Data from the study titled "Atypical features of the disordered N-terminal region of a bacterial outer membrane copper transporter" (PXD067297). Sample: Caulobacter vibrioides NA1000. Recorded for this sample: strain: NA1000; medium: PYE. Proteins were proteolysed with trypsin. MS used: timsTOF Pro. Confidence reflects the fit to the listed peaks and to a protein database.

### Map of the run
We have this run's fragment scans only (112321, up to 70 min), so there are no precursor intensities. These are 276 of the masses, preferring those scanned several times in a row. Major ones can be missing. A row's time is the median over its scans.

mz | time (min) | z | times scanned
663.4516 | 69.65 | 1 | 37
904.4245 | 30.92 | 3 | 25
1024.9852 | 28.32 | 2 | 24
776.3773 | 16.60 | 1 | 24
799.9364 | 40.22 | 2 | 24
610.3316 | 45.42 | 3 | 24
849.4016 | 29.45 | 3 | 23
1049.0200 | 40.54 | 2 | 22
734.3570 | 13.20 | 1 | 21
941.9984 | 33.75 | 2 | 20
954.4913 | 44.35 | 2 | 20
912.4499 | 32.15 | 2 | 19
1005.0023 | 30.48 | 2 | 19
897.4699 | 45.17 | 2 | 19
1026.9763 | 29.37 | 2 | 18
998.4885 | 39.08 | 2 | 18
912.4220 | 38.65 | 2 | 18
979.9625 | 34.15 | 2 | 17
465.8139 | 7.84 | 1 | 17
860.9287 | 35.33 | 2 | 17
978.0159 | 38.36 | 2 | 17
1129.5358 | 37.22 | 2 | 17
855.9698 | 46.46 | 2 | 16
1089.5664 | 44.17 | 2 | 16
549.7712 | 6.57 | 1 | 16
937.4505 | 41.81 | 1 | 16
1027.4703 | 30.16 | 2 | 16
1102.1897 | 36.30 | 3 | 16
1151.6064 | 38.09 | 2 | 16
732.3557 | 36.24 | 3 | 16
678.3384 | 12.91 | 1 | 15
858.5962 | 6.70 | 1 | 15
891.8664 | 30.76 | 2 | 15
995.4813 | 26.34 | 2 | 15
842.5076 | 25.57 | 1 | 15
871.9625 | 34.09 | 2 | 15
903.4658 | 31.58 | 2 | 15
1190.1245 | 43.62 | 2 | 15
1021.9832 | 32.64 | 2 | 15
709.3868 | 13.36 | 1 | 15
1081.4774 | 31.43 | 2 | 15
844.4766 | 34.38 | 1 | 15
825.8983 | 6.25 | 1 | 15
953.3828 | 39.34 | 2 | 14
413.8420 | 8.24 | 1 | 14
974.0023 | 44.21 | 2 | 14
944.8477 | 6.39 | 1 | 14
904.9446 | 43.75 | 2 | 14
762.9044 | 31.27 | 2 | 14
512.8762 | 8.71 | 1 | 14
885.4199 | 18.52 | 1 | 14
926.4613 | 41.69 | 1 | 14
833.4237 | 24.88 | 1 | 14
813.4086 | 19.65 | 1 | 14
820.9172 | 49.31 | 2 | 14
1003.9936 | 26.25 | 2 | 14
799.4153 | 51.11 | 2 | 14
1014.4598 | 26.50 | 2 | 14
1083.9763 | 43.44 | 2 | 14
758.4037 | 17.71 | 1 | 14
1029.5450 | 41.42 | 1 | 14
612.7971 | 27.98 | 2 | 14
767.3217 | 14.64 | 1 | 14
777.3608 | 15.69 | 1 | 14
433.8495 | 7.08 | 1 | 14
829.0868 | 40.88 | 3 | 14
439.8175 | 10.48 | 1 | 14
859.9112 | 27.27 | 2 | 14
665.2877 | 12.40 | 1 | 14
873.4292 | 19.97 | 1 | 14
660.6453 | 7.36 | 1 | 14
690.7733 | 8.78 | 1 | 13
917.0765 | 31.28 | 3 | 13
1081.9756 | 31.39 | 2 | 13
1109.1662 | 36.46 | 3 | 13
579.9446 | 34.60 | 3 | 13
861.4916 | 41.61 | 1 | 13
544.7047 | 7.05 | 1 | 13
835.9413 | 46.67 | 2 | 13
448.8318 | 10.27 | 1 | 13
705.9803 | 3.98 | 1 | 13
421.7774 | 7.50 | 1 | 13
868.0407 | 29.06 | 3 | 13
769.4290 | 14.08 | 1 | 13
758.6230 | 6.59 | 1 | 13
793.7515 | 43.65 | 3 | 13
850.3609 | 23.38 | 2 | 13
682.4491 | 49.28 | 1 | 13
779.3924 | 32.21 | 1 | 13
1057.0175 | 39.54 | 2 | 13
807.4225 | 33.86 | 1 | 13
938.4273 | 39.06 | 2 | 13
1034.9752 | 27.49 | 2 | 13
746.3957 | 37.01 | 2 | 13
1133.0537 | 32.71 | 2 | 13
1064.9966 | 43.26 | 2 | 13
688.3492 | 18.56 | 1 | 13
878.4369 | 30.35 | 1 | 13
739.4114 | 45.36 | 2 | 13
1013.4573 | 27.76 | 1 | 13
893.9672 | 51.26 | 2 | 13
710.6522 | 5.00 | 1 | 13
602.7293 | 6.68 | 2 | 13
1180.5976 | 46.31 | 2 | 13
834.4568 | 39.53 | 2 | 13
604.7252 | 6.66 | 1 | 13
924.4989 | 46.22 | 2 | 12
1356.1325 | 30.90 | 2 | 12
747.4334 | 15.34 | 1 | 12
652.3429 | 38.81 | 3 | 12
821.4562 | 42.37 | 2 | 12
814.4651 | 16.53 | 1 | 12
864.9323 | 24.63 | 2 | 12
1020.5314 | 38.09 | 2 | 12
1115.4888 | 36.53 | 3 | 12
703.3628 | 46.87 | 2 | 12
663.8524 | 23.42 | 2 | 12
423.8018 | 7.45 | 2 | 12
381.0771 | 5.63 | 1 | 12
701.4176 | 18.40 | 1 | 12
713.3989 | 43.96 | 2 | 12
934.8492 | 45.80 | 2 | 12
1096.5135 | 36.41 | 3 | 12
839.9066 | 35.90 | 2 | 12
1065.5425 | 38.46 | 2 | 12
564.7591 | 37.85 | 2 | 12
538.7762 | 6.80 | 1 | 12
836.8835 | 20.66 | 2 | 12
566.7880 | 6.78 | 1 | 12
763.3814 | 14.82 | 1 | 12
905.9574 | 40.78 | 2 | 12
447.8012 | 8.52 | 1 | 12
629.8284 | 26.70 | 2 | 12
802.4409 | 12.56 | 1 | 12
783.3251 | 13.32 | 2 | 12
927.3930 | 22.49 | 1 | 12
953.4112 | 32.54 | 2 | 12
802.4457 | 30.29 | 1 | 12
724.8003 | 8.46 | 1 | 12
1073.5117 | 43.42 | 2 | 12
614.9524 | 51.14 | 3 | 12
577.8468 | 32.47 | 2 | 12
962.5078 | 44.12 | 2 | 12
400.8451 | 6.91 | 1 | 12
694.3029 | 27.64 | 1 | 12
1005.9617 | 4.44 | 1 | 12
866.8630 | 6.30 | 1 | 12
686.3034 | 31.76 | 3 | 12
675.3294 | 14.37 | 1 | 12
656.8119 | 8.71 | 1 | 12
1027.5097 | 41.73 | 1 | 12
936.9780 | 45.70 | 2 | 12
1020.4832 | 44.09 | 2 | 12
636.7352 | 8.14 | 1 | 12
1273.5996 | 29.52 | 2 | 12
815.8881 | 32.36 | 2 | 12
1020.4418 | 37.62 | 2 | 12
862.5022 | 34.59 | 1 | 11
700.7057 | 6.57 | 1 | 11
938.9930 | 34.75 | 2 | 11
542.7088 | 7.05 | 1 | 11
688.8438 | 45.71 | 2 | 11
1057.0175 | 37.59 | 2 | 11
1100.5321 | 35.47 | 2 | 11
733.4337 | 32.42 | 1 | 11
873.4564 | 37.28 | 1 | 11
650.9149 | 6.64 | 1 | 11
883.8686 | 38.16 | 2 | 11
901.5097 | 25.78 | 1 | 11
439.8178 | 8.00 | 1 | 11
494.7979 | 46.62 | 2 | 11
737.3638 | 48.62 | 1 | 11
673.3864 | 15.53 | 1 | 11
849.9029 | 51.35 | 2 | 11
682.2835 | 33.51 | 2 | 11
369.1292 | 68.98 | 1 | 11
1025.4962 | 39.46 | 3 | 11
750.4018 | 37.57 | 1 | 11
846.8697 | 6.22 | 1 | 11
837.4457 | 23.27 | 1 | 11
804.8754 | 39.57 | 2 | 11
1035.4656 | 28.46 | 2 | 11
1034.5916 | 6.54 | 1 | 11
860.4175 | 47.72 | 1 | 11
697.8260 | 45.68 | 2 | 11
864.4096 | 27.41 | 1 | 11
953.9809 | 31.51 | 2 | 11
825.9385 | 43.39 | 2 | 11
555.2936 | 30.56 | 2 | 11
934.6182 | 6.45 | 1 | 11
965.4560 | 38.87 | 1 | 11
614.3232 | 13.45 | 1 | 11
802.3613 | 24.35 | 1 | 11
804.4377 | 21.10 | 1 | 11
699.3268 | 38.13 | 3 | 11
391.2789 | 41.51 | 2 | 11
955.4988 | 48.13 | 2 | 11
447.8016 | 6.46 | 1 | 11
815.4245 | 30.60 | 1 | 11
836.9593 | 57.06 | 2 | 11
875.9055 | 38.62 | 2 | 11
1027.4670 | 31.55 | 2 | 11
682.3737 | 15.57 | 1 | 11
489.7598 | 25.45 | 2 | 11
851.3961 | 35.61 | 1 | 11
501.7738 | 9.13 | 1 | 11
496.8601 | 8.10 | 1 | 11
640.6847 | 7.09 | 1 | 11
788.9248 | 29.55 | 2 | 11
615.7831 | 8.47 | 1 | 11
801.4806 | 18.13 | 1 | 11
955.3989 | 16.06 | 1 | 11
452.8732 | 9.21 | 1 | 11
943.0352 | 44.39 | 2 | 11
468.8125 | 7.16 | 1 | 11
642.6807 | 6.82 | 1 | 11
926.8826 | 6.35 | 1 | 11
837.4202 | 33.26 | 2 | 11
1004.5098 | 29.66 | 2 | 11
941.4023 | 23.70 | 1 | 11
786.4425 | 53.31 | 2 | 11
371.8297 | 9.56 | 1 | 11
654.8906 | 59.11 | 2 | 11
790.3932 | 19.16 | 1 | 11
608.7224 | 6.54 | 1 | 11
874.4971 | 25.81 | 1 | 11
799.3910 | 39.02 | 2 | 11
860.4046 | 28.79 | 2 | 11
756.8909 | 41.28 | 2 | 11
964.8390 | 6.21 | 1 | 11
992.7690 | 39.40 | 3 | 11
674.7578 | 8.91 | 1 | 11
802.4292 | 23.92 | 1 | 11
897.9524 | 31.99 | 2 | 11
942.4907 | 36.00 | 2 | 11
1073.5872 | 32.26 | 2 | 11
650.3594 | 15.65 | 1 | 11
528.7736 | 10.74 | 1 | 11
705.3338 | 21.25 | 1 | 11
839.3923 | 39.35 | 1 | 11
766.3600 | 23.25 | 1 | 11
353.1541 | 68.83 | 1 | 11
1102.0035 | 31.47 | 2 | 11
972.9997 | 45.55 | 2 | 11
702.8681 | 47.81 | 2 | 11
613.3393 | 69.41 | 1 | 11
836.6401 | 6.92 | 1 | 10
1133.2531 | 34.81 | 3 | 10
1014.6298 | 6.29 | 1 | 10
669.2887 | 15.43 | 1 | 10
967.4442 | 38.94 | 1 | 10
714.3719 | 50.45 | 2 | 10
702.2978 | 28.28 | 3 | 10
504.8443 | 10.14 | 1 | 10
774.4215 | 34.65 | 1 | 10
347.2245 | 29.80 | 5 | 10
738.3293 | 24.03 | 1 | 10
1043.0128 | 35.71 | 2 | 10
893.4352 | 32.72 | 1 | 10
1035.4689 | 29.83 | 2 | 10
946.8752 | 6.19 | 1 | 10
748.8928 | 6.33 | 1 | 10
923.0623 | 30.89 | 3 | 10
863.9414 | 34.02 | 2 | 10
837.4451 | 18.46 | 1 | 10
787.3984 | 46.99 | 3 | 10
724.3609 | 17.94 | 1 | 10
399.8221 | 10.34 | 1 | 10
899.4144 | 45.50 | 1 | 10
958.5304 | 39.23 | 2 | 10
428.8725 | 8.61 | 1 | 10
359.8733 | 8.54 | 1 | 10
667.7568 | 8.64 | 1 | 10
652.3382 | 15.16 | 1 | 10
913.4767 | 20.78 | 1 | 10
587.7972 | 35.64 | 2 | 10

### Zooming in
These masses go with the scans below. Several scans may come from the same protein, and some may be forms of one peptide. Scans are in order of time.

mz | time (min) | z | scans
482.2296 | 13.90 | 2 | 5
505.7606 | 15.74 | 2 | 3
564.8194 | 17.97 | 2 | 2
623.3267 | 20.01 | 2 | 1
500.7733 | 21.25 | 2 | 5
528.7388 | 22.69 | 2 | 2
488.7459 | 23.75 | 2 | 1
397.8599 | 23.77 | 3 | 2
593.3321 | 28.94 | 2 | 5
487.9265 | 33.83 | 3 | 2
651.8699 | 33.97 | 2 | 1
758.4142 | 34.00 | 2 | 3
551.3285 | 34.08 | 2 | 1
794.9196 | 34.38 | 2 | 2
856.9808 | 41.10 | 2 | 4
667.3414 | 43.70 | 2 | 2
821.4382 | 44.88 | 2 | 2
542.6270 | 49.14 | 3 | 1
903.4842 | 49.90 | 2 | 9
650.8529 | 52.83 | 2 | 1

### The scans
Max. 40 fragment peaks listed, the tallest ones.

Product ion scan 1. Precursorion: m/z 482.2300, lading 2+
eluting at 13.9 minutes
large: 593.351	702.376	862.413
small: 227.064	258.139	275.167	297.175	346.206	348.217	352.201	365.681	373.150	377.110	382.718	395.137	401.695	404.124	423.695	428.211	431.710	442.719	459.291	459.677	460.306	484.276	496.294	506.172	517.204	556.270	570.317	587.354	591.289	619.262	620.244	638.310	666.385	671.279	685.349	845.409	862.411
Peak labels: 275.167 is y2+ +QK, 346.206 is y3+ +A, 459.291 is y4+ +L, 587.354 is y5+ +Q, 702.376 is y6+ +D, 862.411 is y7+ +C[+57.0215], 431.710 is y7++, 377.110 is b3+ +TC[+57.0215]D, 570.317 is y5-NH3+, 685.349 is y6-NH3+, 671.279 is b6-H2O+, 404.124 is internal-C[+57.0215]DQ, 428.211 is internal-DQLA, 517.204 is internal-C[+57.0215]DQL
Top hit: TC[+57.0215]DQLAQK (prob. 99%)
From: Multifunctional fatty acid oxidation complex subunit alpha FadJ (CCNA_00074, A0A0H3C4F3)

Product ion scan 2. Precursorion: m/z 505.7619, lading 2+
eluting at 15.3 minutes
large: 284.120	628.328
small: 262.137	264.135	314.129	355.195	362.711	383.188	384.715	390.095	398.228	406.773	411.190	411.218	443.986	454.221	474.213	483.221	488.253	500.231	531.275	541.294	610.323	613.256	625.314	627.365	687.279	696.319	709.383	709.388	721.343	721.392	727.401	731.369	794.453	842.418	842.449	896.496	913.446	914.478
Peak labels: 531.275 is y5+, 628.328 is y6+ +P, 727.401 is y7+ +V, 842.418 is y8+ +D, 913.446 is y9+ +A, 284.120 is b3+ +PAD, 383.188 is b4+ +V, 610.323 is y6-H2O+, 709.388 is y7-H2O+, 355.195 is y7-H2O++, 314.129 is internal-PSE
Top hit: PADVPPSEAK (prob. 99%)
From: Multifunctional fatty acid oxidation complex subunit alpha FadJ (CCNA_00074, A0A0H3C4F3)

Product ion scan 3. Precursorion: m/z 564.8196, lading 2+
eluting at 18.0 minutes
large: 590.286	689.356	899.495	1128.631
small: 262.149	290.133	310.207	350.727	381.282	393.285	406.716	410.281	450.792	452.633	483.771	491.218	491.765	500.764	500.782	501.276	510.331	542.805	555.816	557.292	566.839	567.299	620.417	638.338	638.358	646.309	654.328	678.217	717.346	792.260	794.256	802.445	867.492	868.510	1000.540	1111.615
Peak labels: 262.149 is y2+ +SR, 491.218 is y4+ +ND, 590.286 is y5+ +V, 689.356 is y6+ +V, 802.445 is y7+ +I, 899.495 is y8+ +P, 1000.540 is y9+ +T, 500.782 is y9++, 867.492 is b8+, 491.765 is y9-H2O++, 620.417 is b6-H2O+, 555.816 is precursor-H2O++, 1128.631 is precursor+
Top hit: KTPIVVNDSR (prob. 99%)
From: Multifunctional fatty acid oxidation complex subunit alpha FadJ (CCNA_00074, A0A0H3C4F3)

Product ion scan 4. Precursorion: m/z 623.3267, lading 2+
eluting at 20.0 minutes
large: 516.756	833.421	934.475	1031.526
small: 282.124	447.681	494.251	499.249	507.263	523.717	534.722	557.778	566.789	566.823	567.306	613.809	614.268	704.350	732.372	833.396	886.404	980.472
Peak labels: 732.372 is y6+, 833.421 is y7+ +T, 934.475 is y8+ +T, 1031.526 is y9+ +P, 566.789 is y10++ +T, 507.263 is y9-H2O++
Top hit: ITPTTDYAHVK (prob. 99%)
From: Multifunctional fatty acid oxidation complex subunit alpha FadJ (CCNA_00074, A0A0H3C4F3)

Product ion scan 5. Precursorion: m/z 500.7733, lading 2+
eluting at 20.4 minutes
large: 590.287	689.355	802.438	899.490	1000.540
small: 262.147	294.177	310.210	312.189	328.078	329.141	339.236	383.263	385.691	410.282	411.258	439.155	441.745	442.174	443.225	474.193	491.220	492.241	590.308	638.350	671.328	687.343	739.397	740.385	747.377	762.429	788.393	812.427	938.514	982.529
Relative to scan 3, this peptide measures about 128.09 Da lighter. The peaks in common include that scan's y2+, y4+, y5+, y6+, y7+ and y8+. Moved by the same mass: that scan's b8+ to 739.397 (b7+ here).
Peak labels: 262.147 is y2+ +SR, 491.220 is y4+ +ND, 590.287 is y5+ +V, 689.355 is y6+ +V, 802.438 is y7+ +I, 899.490 is y8+ +P, 312.189 is b3+ +TPI, 411.258 is b4+ +V, 739.397 is b7+ +VND, 474.193 is y4-NH3+, 294.177 is b3-H2O+, 383.263 is a4+, 1000.540 is precursor+, 310.210 is internal-PIV, 638.350 is internal-PIVVND
Top hit: TPIVVNDSR (prob. 99%)
From: Multifunctional fatty acid oxidation complex subunit alpha FadJ (CCNA_00074, A0A0H3C4F3)

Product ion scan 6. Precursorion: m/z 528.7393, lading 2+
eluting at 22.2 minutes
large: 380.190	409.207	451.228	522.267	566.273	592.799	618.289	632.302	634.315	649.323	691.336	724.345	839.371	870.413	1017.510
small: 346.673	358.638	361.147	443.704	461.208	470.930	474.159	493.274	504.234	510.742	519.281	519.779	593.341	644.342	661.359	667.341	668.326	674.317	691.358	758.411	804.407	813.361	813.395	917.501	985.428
Peak labels: 451.228 is y3+ +FER, 522.267 is y4+ +A, 813.395 is y6+ +YQ, 870.413 is y7+ +G, 985.428 is y8+ +D
Top hit: ADGYQAFER (prob. 99%)
From: PurR-family transcriptional regulator (CCNA_00609, A0A0H3C549)

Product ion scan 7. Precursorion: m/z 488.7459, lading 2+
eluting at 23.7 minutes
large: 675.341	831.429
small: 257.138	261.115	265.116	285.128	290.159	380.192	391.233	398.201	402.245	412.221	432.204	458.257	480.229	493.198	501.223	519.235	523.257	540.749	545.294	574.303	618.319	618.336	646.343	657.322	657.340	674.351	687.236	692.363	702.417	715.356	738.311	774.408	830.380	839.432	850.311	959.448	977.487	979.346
Peak labels: 458.257 is y4+, 545.294 is y5+ +S, 692.363 is y6+ +F, 839.432 is y7+ +F, 432.204 is b3+ +HFF, 519.235 is b4+ +S, 715.356 is b6+ +PV, 830.380 is b7+ +D, 674.351 is y6-H2O+, 675.341 is y6-NH3+, 501.223 is b4-H2O+, 257.138 is a2+, 480.229 is precursor-NH3++
Top hit: HFFSPVDK (prob. 99%)
From: Multifunctional fatty acid oxidation complex subunit alpha FadJ (CCNA_00074, A0A0H3C4F3)

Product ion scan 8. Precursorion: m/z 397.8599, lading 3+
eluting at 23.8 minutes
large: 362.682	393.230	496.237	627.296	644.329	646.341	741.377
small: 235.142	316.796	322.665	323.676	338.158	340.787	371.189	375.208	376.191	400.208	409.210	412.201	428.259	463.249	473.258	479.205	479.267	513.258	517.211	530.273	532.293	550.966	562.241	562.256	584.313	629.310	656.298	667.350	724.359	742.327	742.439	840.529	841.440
Peak labels: 393.230 is y3+ +FAR, 530.273 is y4+ +H, 644.329 is y5+ +N, 322.665 is y5++, 741.377 is y6+ +P, 371.189 is y6++, 376.191 is y3-NH3+, 513.258 is y4-NH3+, 627.296 is y5-NH3+, 724.359 is y6-NH3+, 362.682 is y6-NH3++
Top hit: MGYVPNHFAR (prob. 70%)
From: PurR-family transcriptional regulator (CCNA_00609, A0A0H3C549), if the peptide is right

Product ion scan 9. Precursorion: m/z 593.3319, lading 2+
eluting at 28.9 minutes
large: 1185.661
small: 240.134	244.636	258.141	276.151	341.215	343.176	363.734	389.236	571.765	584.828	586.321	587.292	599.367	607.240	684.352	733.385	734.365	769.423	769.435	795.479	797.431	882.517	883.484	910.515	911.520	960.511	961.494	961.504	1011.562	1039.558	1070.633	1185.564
Peak labels: 276.151 is y2+ +EK, 389.236 is y3+ +I, 599.367 is y5+ +PI, 1070.633 is y9+, 587.292 is b5+, 684.352 is b6+ +P, 797.431 is b7+ +I, 910.515 is b8+ +I, 1039.558 is b9+ +E, 258.141 is y2-H2O+, 769.435 is a7+, 882.517 is a8+, 1011.562 is a9+, 584.828 is precursor-NH3++, 1185.661 is precursor+
Top hit: DRPFAPIIEK (prob. 99%)
From: Multifunctional fatty acid oxidation complex subunit alpha FadJ (CCNA_00074, A0A0H3C4F3)

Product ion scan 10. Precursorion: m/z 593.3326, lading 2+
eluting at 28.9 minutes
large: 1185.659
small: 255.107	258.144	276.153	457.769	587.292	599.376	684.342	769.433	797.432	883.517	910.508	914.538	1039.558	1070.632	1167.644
The same precursor as scan 9 and at about the same time. Recurring here: scan 9's b5+, b6+, b7+, b8+, b9+, y2+, y5+ and y9+.
Peak labels: 276.153 is y2+ +EK, 599.376 is y5+ +PII, 914.538 is y8+ +PFA, 457.769 is y8++, 1070.632 is y9+ +R, 587.292 is b5+, 684.342 is b6+ +P, 797.432 is b7+ +I, 910.508 is b8+ +I, 1039.558 is b9+ +E, 258.144 is y2-H2O+, 255.107 is b2-NH3+, 769.433 is a7+, 1185.659 is precursor+
Top hit: DRPFAPIIEK (prob. 99%)
From: Multifunctional fatty acid oxidation complex subunit alpha FadJ (CCNA_00074, A0A0H3C4F3)

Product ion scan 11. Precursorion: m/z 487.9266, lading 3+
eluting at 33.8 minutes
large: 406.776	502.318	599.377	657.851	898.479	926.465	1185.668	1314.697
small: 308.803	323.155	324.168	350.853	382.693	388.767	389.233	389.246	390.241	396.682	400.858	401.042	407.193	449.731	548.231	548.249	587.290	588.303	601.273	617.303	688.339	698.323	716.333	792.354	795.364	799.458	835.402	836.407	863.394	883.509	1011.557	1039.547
Relative to scan 9, the neutral mass is about 276.11 Da heavier. Shared peaks include scan 9's y3+ and y5+. Shifted by that mass: that scan's b5+ to 863.394 (b7+ here).
Peak labels: 389.246 is y3+ +IEK, 502.318 is y4+ +I, 599.377 is y5+ +P, 1185.668 is y10+, 1314.697 is y11+ +E, 657.851 is y11++, 548.249 is b4+, 323.155 is b5++ +P, 792.354 is b6+ +F, 396.682 is b6++, 863.394 is b7+ +A, 799.458 is y7-H2O+, 835.402 is a7+, 836.407 is a7+ isotope
Top hit: FEDRPFAPIIEK (prob. 99%)
From: Multifunctional fatty acid oxidation complex subunit alpha FadJ (CCNA_00074, A0A0H3C4F3)

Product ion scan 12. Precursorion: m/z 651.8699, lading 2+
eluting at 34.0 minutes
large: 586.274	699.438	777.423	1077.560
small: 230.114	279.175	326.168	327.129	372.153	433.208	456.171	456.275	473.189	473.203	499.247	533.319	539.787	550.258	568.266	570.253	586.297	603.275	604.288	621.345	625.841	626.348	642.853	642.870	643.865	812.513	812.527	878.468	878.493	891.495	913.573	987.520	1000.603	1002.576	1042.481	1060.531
Peak labels: 699.438 is y7+, 812.527 is y8+ +L, 913.573 is y9+ +T, 1000.603 is y10+ +S, 604.288 is b6+, 372.153 is b4-H2O+, 473.203 is b5-H2O+, 586.274 is b6-H2O+, 642.853 is precursor-H2O++
Top hit: SNTSTLPITGLAK (prob. 90%)
From: Multifunctional fatty acid oxidation complex subunit alpha FadJ (CCNA_00074, A0A0H3C4F3)

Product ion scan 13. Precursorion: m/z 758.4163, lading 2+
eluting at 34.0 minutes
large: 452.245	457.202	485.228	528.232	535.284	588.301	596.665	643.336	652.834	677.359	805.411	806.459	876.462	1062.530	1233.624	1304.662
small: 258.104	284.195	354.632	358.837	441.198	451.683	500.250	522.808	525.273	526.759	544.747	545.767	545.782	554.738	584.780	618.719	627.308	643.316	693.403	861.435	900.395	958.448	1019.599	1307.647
Peak labels: 535.284 is y5+, 677.359 is y7+ +AA, 805.411 is y8+ +Q, 876.462 is y9+ +A, 1062.530 is y11+ +DA, 588.301 is y12++ +I, 284.195 is b3+ +VIA, 643.336 is y14-H2O++, 693.403 is b8-H2O+, 258.104 is internal-DAA
Top hit: VIAGIDAAQAAGMTVK (prob. 90%)
From: GTP 3',8-cyclase (moaA, Q9AC48)

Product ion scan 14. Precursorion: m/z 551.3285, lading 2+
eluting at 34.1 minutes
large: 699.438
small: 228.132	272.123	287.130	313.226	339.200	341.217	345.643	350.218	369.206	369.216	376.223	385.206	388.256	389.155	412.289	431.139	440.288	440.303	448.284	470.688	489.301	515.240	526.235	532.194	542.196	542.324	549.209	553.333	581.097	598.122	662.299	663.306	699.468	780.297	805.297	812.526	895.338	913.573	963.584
Relative to scan 12, the neutral mass is about 201.08 Da lighter. Recurring here: scan 12's y7+, y8+ and y9+.
Peak labels: 388.256 is y4+, 489.301 is y5+ +T, 699.438 is y7+ +PI, 350.218 is y7++, 812.526 is y8+ +L, 913.573 is y9+ +T, 313.226 is y3-H2O+, 341.217 is y7-H2O++, 448.284 is y9-H2O++, 272.123 is b3-H2O+, 385.206 is b4-H2O+, 542.324 is precursor-H2O++, 553.333 is internal-PITGLA
Top hit: TSTLPITGLAK (prob. 99%)
From: Multifunctional fatty acid oxidation complex subunit alpha FadJ (CCNA_00074, A0A0H3C4F3)

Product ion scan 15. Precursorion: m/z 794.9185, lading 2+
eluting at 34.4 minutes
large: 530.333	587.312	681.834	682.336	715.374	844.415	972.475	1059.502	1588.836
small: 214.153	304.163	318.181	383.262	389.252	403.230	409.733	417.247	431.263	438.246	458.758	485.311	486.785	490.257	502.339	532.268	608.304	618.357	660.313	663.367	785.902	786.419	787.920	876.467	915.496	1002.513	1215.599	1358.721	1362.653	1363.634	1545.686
Peak labels: 304.163 is y2+ +ER, 403.230 is y3+ +V, 490.257 is y4+ +S, 587.312 is y5+ +P, 715.374 is y6+ +Q, 844.415 is y7+ +E, 972.475 is y8+ +Q, 1059.502 is y9+ +S, 1215.599 is y11+ +GV, 608.304 is y11++, 1362.653 is y12+ +F, 681.834 is y12++, 431.263 is b4+, 530.333 is b5+ +V, 1002.513 is b9+, 502.339 is a5+, 785.902 is precursor-H2O++, 786.419 is precursor-NH3++, 1588.836 is precursor+, 318.181 is internal-LFG, 417.247 is internal-LFGV, 682.336 is y12++ isotope
Top hit: ILFGVSQEQPSVER (prob. 99%)
From: PurR-family transcriptional regulator (CCNA_00609, A0A0H3C549)

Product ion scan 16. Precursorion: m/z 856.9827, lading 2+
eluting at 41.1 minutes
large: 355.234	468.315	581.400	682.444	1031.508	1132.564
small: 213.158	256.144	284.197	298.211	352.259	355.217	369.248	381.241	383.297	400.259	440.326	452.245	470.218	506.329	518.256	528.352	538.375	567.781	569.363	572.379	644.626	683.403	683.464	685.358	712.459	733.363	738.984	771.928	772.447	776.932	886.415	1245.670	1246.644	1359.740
Peak labels: 1031.508 is y9+, 1132.564 is y10+ +T, 1245.670 is y11+ +I, 771.928 is y14++ +LAL, 284.197 is b3+ +AVL, 355.234 is b4+ +A, 468.315 is b5+ +L, 581.400 is b6+ +I, 682.444 is b7+ +T, 213.158 is internal-VL, 298.211 is internal-LAL
Top hit: AVLALITPTTDYAHVK (prob. 80%)
From: Multifunctional fatty acid oxidation complex subunit alpha FadJ (CCNA_00074, A0A0H3C4F3), if the peptide is right

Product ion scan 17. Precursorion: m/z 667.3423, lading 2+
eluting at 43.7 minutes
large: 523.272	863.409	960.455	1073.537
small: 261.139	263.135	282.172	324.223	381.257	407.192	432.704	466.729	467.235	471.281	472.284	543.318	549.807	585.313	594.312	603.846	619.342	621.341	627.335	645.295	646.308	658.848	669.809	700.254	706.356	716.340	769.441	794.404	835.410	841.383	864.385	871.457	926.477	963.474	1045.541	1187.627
Peak labels: 471.281 is y4+, 645.295 is b5+, 863.409 is b7+ +FA, 960.455 is b8+ +P, 1073.537 is b9+ +I, 835.410 is a7+, 1045.541 is a9+
Top hit: FEDRPFAPIIE (prob. 65%)
From: Multifunctional fatty acid oxidation complex subunit alpha FadJ (CCNA_00074, A0A0H3C4F3), if the peptide is right

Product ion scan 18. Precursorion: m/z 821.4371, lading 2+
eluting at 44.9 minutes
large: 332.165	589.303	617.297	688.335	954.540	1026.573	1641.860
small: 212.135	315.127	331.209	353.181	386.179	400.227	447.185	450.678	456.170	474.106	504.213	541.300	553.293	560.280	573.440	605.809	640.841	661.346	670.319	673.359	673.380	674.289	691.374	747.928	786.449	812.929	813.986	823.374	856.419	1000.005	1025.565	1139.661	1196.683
Peak labels: 331.209 is y3+ +VGR, 560.280 is y5+ +DN, 673.359 is y6+ +I, 786.449 is y7+ +I, 954.540 is y9+ +PA, 1025.565 is y10+ +A, 691.374 is y14++, 747.928 is y15++ +L, 332.165 is b3+ +M[+15.9949]LA, 447.185 is b4+ +D, 504.213 is b5+ +G, 617.297 is b6+ +I, 688.335 is b7+ +A, 856.419 is b9+ +PA, 670.319 is b7-H2O+, 589.303 is a6+, 812.929 is precursor-NH3++, 1641.860 is precursor+, 1026.573 is y10+ isotope
Top hit: M[+15.9949]LADGIAPAIIDNVGR (prob. 99%)
From: Multifunctional fatty acid oxidation complex subunit alpha FadJ (CCNA_00074, A0A0H3C4F3)

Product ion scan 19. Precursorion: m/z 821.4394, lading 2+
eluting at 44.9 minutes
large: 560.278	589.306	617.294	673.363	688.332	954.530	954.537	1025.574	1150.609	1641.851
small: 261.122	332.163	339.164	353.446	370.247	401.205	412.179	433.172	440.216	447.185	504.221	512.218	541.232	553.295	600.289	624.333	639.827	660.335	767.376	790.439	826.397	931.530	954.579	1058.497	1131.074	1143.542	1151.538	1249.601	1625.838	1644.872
Same precursor as scan 18 and at about the same time. Recurring here: scan 18's b3+, b6+, b7+, y5+, y6+, y9+ and y10+.
Peak labels: 560.278 is y5+, 673.363 is y6+ +I, 954.537 is y9+ +PAI, 1025.574 is y10+ +A, 332.163 is b3+ +M[+15.9949]LA, 617.294 is b6+ +DGI, 688.332 is b7+ +A, 440.216 is b5-CH4SO+, 553.295 is b6-CH4SO+, 624.333 is b7-CH4SO+, 767.376 is b8-H2O+, 660.335 is a7+, 1641.851 is precursor+
Top hit: M[+15.9949]LADGIAPAIIDNVGR (prob. 99%)
From: Multifunctional fatty acid oxidation complex subunit alpha FadJ (CCNA_00074, A0A0H3C4F3)

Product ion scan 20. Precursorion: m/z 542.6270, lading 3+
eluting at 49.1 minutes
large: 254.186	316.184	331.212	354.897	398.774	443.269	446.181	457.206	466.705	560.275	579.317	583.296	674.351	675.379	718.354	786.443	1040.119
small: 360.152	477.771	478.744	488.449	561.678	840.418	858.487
Compared with scan 18, the neutral mass is about 16.00 Da lighter. Shared peaks include that scan's y3+, y5+ and y7+. Moved by the same mass: scan 18's b9+ to 840.418.
Peak labels: 331.212 is y3+ +VGR, 560.275 is y5+ +DN, 786.443 is y7+ +II, 477.771 is y9++ +PA, 840.418 is b9+, 583.296 is b6-H2O+
Top hit: MLADGIAPAIIDNVGR (prob. 75%)
From: Multifunctional fatty acid oxidation complex subunit alpha FadJ (CCNA_00074, A0A0H3C4F3), if the peptide is right

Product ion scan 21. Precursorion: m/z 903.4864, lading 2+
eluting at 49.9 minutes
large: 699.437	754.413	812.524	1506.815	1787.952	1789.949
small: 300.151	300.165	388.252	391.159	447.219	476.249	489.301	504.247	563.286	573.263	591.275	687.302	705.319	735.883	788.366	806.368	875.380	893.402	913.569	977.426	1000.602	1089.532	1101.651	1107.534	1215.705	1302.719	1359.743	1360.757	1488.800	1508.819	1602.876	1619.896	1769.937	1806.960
Against scan 12, this peptide measures about 503.23 Da heavier. Shared peaks include scan 12's y7+, y8+, y9+ and y10+. Shifted by that mass: that scan's b6+ to 1107.534 (b11+ here).
Peak labels: 388.252 is y4+, 489.301 is y5+ +T, 699.437 is y7+ +PI, 812.524 is y8+ +L, 913.569 is y9+ +T, 1000.602 is y10+ +S, 1101.651 is y11+ +T, 1215.705 is y12+ +N, 1302.719 is y13+ +S, 1359.743 is y14+ +G, 1506.815 is y15+ +F, 1619.896 is y16+ +I, 300.151 is b3+ +DAI, 447.219 is b4+ +F, 504.247 is b5+ +G, 591.275 is b6+ +S, 705.319 is b7+ +N, 806.368 is b8+ +T, 893.402 is b9+ +S, 1107.534 is b11+ +TL, 1488.800 is y15-H2O+, 1602.876 is y16-NH3+, 573.263 is b6-H2O+, 687.302 is b7-H2O+, 788.366 is b8-H2O+, 875.380 is b9-H2O+, 977.426 is b10-NH3+, 1089.532 is b11-H2O+, 476.249 is a5+
Top hit: DAIFGSNTSTLPITGLAK (prob. 99%)
From: Multifunctional fatty acid oxidation complex subunit alpha FadJ (CCNA_00074, A0A0H3C4F3)

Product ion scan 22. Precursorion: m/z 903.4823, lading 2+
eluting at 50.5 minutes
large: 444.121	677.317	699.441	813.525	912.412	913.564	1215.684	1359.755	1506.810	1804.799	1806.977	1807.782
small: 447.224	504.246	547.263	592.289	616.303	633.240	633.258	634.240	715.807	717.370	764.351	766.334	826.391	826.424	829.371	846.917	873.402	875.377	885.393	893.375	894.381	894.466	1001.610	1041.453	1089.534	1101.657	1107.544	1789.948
The same precursor as scan 21. The peaks in common include scan 21's b5+, b11+, y7+, y9+, y11+, y12+, y14+ and y15+.
Peak labels: 699.441 is y7+, 913.564 is y9+ +TL, 1101.657 is y11+ +TS, 1215.684 is y12+ +N, 1359.755 is y14+ +GS, 1506.810 is y15+ +F, 447.224 is b4+, 504.246 is b5+ +G, 1107.544 is b11+, 875.377 is b9-H2O+, 1089.534 is b11-H2O+, 894.466 is precursor-H2O++
Top hit: DAIFGSNTSTLPITGLAK (prob. 90%)
From: Multifunctional fatty acid oxidation complex subunit alpha FadJ (CCNA_00074, A0A0H3C4F3)

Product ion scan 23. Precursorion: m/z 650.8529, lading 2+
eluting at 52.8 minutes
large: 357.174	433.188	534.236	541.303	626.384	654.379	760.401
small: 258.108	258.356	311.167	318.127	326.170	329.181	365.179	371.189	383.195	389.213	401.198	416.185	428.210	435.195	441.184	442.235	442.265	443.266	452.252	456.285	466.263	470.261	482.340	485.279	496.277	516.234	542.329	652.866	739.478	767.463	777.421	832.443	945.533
Peak labels: 433.188 is y4+, 534.236 is y5+ +T, 760.401 is y7+ +LI, 258.108 is b3+ +ADA, 357.174 is b4+ +V, 470.261 is b5+ +L, 541.303 is b6+ +A, 654.379 is b7+ +L, 767.463 is b8+ +I, 318.127 is y3-H2O+, 516.234 is y5-H2O+, 452.252 is b5-H2O+, 329.181 is a4+, 442.265 is a5+, 626.384 is a7+, 401.198 is internal-TPTT
Top hit: ADAVLALITPTTD (prob. 99%)
From: Multifunctional fatty acid oxidation complex subunit alpha FadJ (CCNA_00074, A0A0H3C4F3)

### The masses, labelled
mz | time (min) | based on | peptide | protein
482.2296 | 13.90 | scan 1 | TC[+57.0215]DQLAQK | Multifunctional fatty acid oxidation complex subunit alpha FadJ (A0A0H3C4F3)
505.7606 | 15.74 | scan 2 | PADVPPSEAK | Multifunctional fatty acid oxidation complex subunit alpha FadJ (A0A0H3C4F3)
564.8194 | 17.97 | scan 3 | KTPIVVNDSR | Multifunctional fatty acid oxidation complex subunit alpha FadJ (A0A0H3C4F3)
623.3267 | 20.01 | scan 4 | ITPTTDYAHVK | Multifunctional fatty acid oxidation complex subunit alpha FadJ (A0A0H3C4F3)
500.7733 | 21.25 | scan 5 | TPIVVNDSR | Multifunctional fatty acid oxidation complex subunit alpha FadJ (A0A0H3C4F3)
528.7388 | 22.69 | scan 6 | ADGYQAFER | PurR-family transcriptional regulator (A0A0H3C549)
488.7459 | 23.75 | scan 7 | HFFSPVDK | Multifunctional fatty acid oxidation complex subunit alpha FadJ (A0A0H3C4F3)
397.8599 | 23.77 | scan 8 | MGYVPNHFAR (uncertain) | PurR-family transcriptional regulator (A0A0H3C549), if the peptide is right
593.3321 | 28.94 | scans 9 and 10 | DRPFAPIIEK | Multifunctional fatty acid oxidation complex subunit alpha FadJ (A0A0H3C4F3)
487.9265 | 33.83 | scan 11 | FEDRPFAPIIEK | Multifunctional fatty acid oxidation complex subunit alpha FadJ (A0A0H3C4F3)
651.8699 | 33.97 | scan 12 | SNTSTLPITGLAK | Multifunctional fatty acid oxidation complex subunit alpha FadJ (A0A0H3C4F3)
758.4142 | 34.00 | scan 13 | VIAGIDAAQAAGMTVK | moaA
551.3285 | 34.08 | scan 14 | TSTLPITGLAK | Multifunctional fatty acid oxidation complex subunit alpha FadJ (A0A0H3C4F3)
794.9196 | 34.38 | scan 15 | ILFGVSQEQPSVER | PurR-family transcriptional regulator (A0A0H3C549)
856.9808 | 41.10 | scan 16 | AVLALITPTTDYAHVK (uncertain) | Multifunctional fatty acid oxidation complex subunit alpha FadJ (A0A0H3C4F3), if the peptide is right
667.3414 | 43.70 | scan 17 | FEDRPFAPIIE (uncertain) | Multifunctional fatty acid oxidation complex subunit alpha FadJ (A0A0H3C4F3), if the peptide is right
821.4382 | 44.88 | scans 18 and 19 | M[+15.9949]LADGIAPAIIDNVGR | Multifunctional fatty acid oxidation complex subunit alpha FadJ (A0A0H3C4F3)
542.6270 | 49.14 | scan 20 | MLADGIAPAIIDNVGR (uncertain) | Multifunctional fatty acid oxidation complex subunit alpha FadJ (A0A0H3C4F3), if the peptide is right
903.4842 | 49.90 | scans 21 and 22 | DAIFGSNTSTLPITGLAK | Multifunctional fatty acid oxidation complex subunit alpha FadJ (A0A0H3C4F3)
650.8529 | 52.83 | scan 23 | ADAVLALITPTTD | Multifunctional fatty acid oxidation complex subunit alpha FadJ (A0A0H3C4F3)

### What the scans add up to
- Scans 1, 2, 3, 4, 5, 7, 9, 10, 11, 12, 14, 18, 19, 21, 22 and 23: 13 peptides of Multifunctional fatty acid oxidation complex subunit alpha FadJ (CCNA_00074, A0A0H3C4F3). These scans cover residues 315-324, 384-401, 431-448, 460-467, 496-505, 523-538, 573-584 and 693-700 of its 733 residues. Scans 16, 17 and 20 may belong here too.
- Scans 6 and 15: 2 peptides of PurR-family transcriptional regulator (CCNA_00609, A0A0H3C549). These scans cover residues 100-113 and 234-242 of its 348 residues. Scan 8 may belong here too.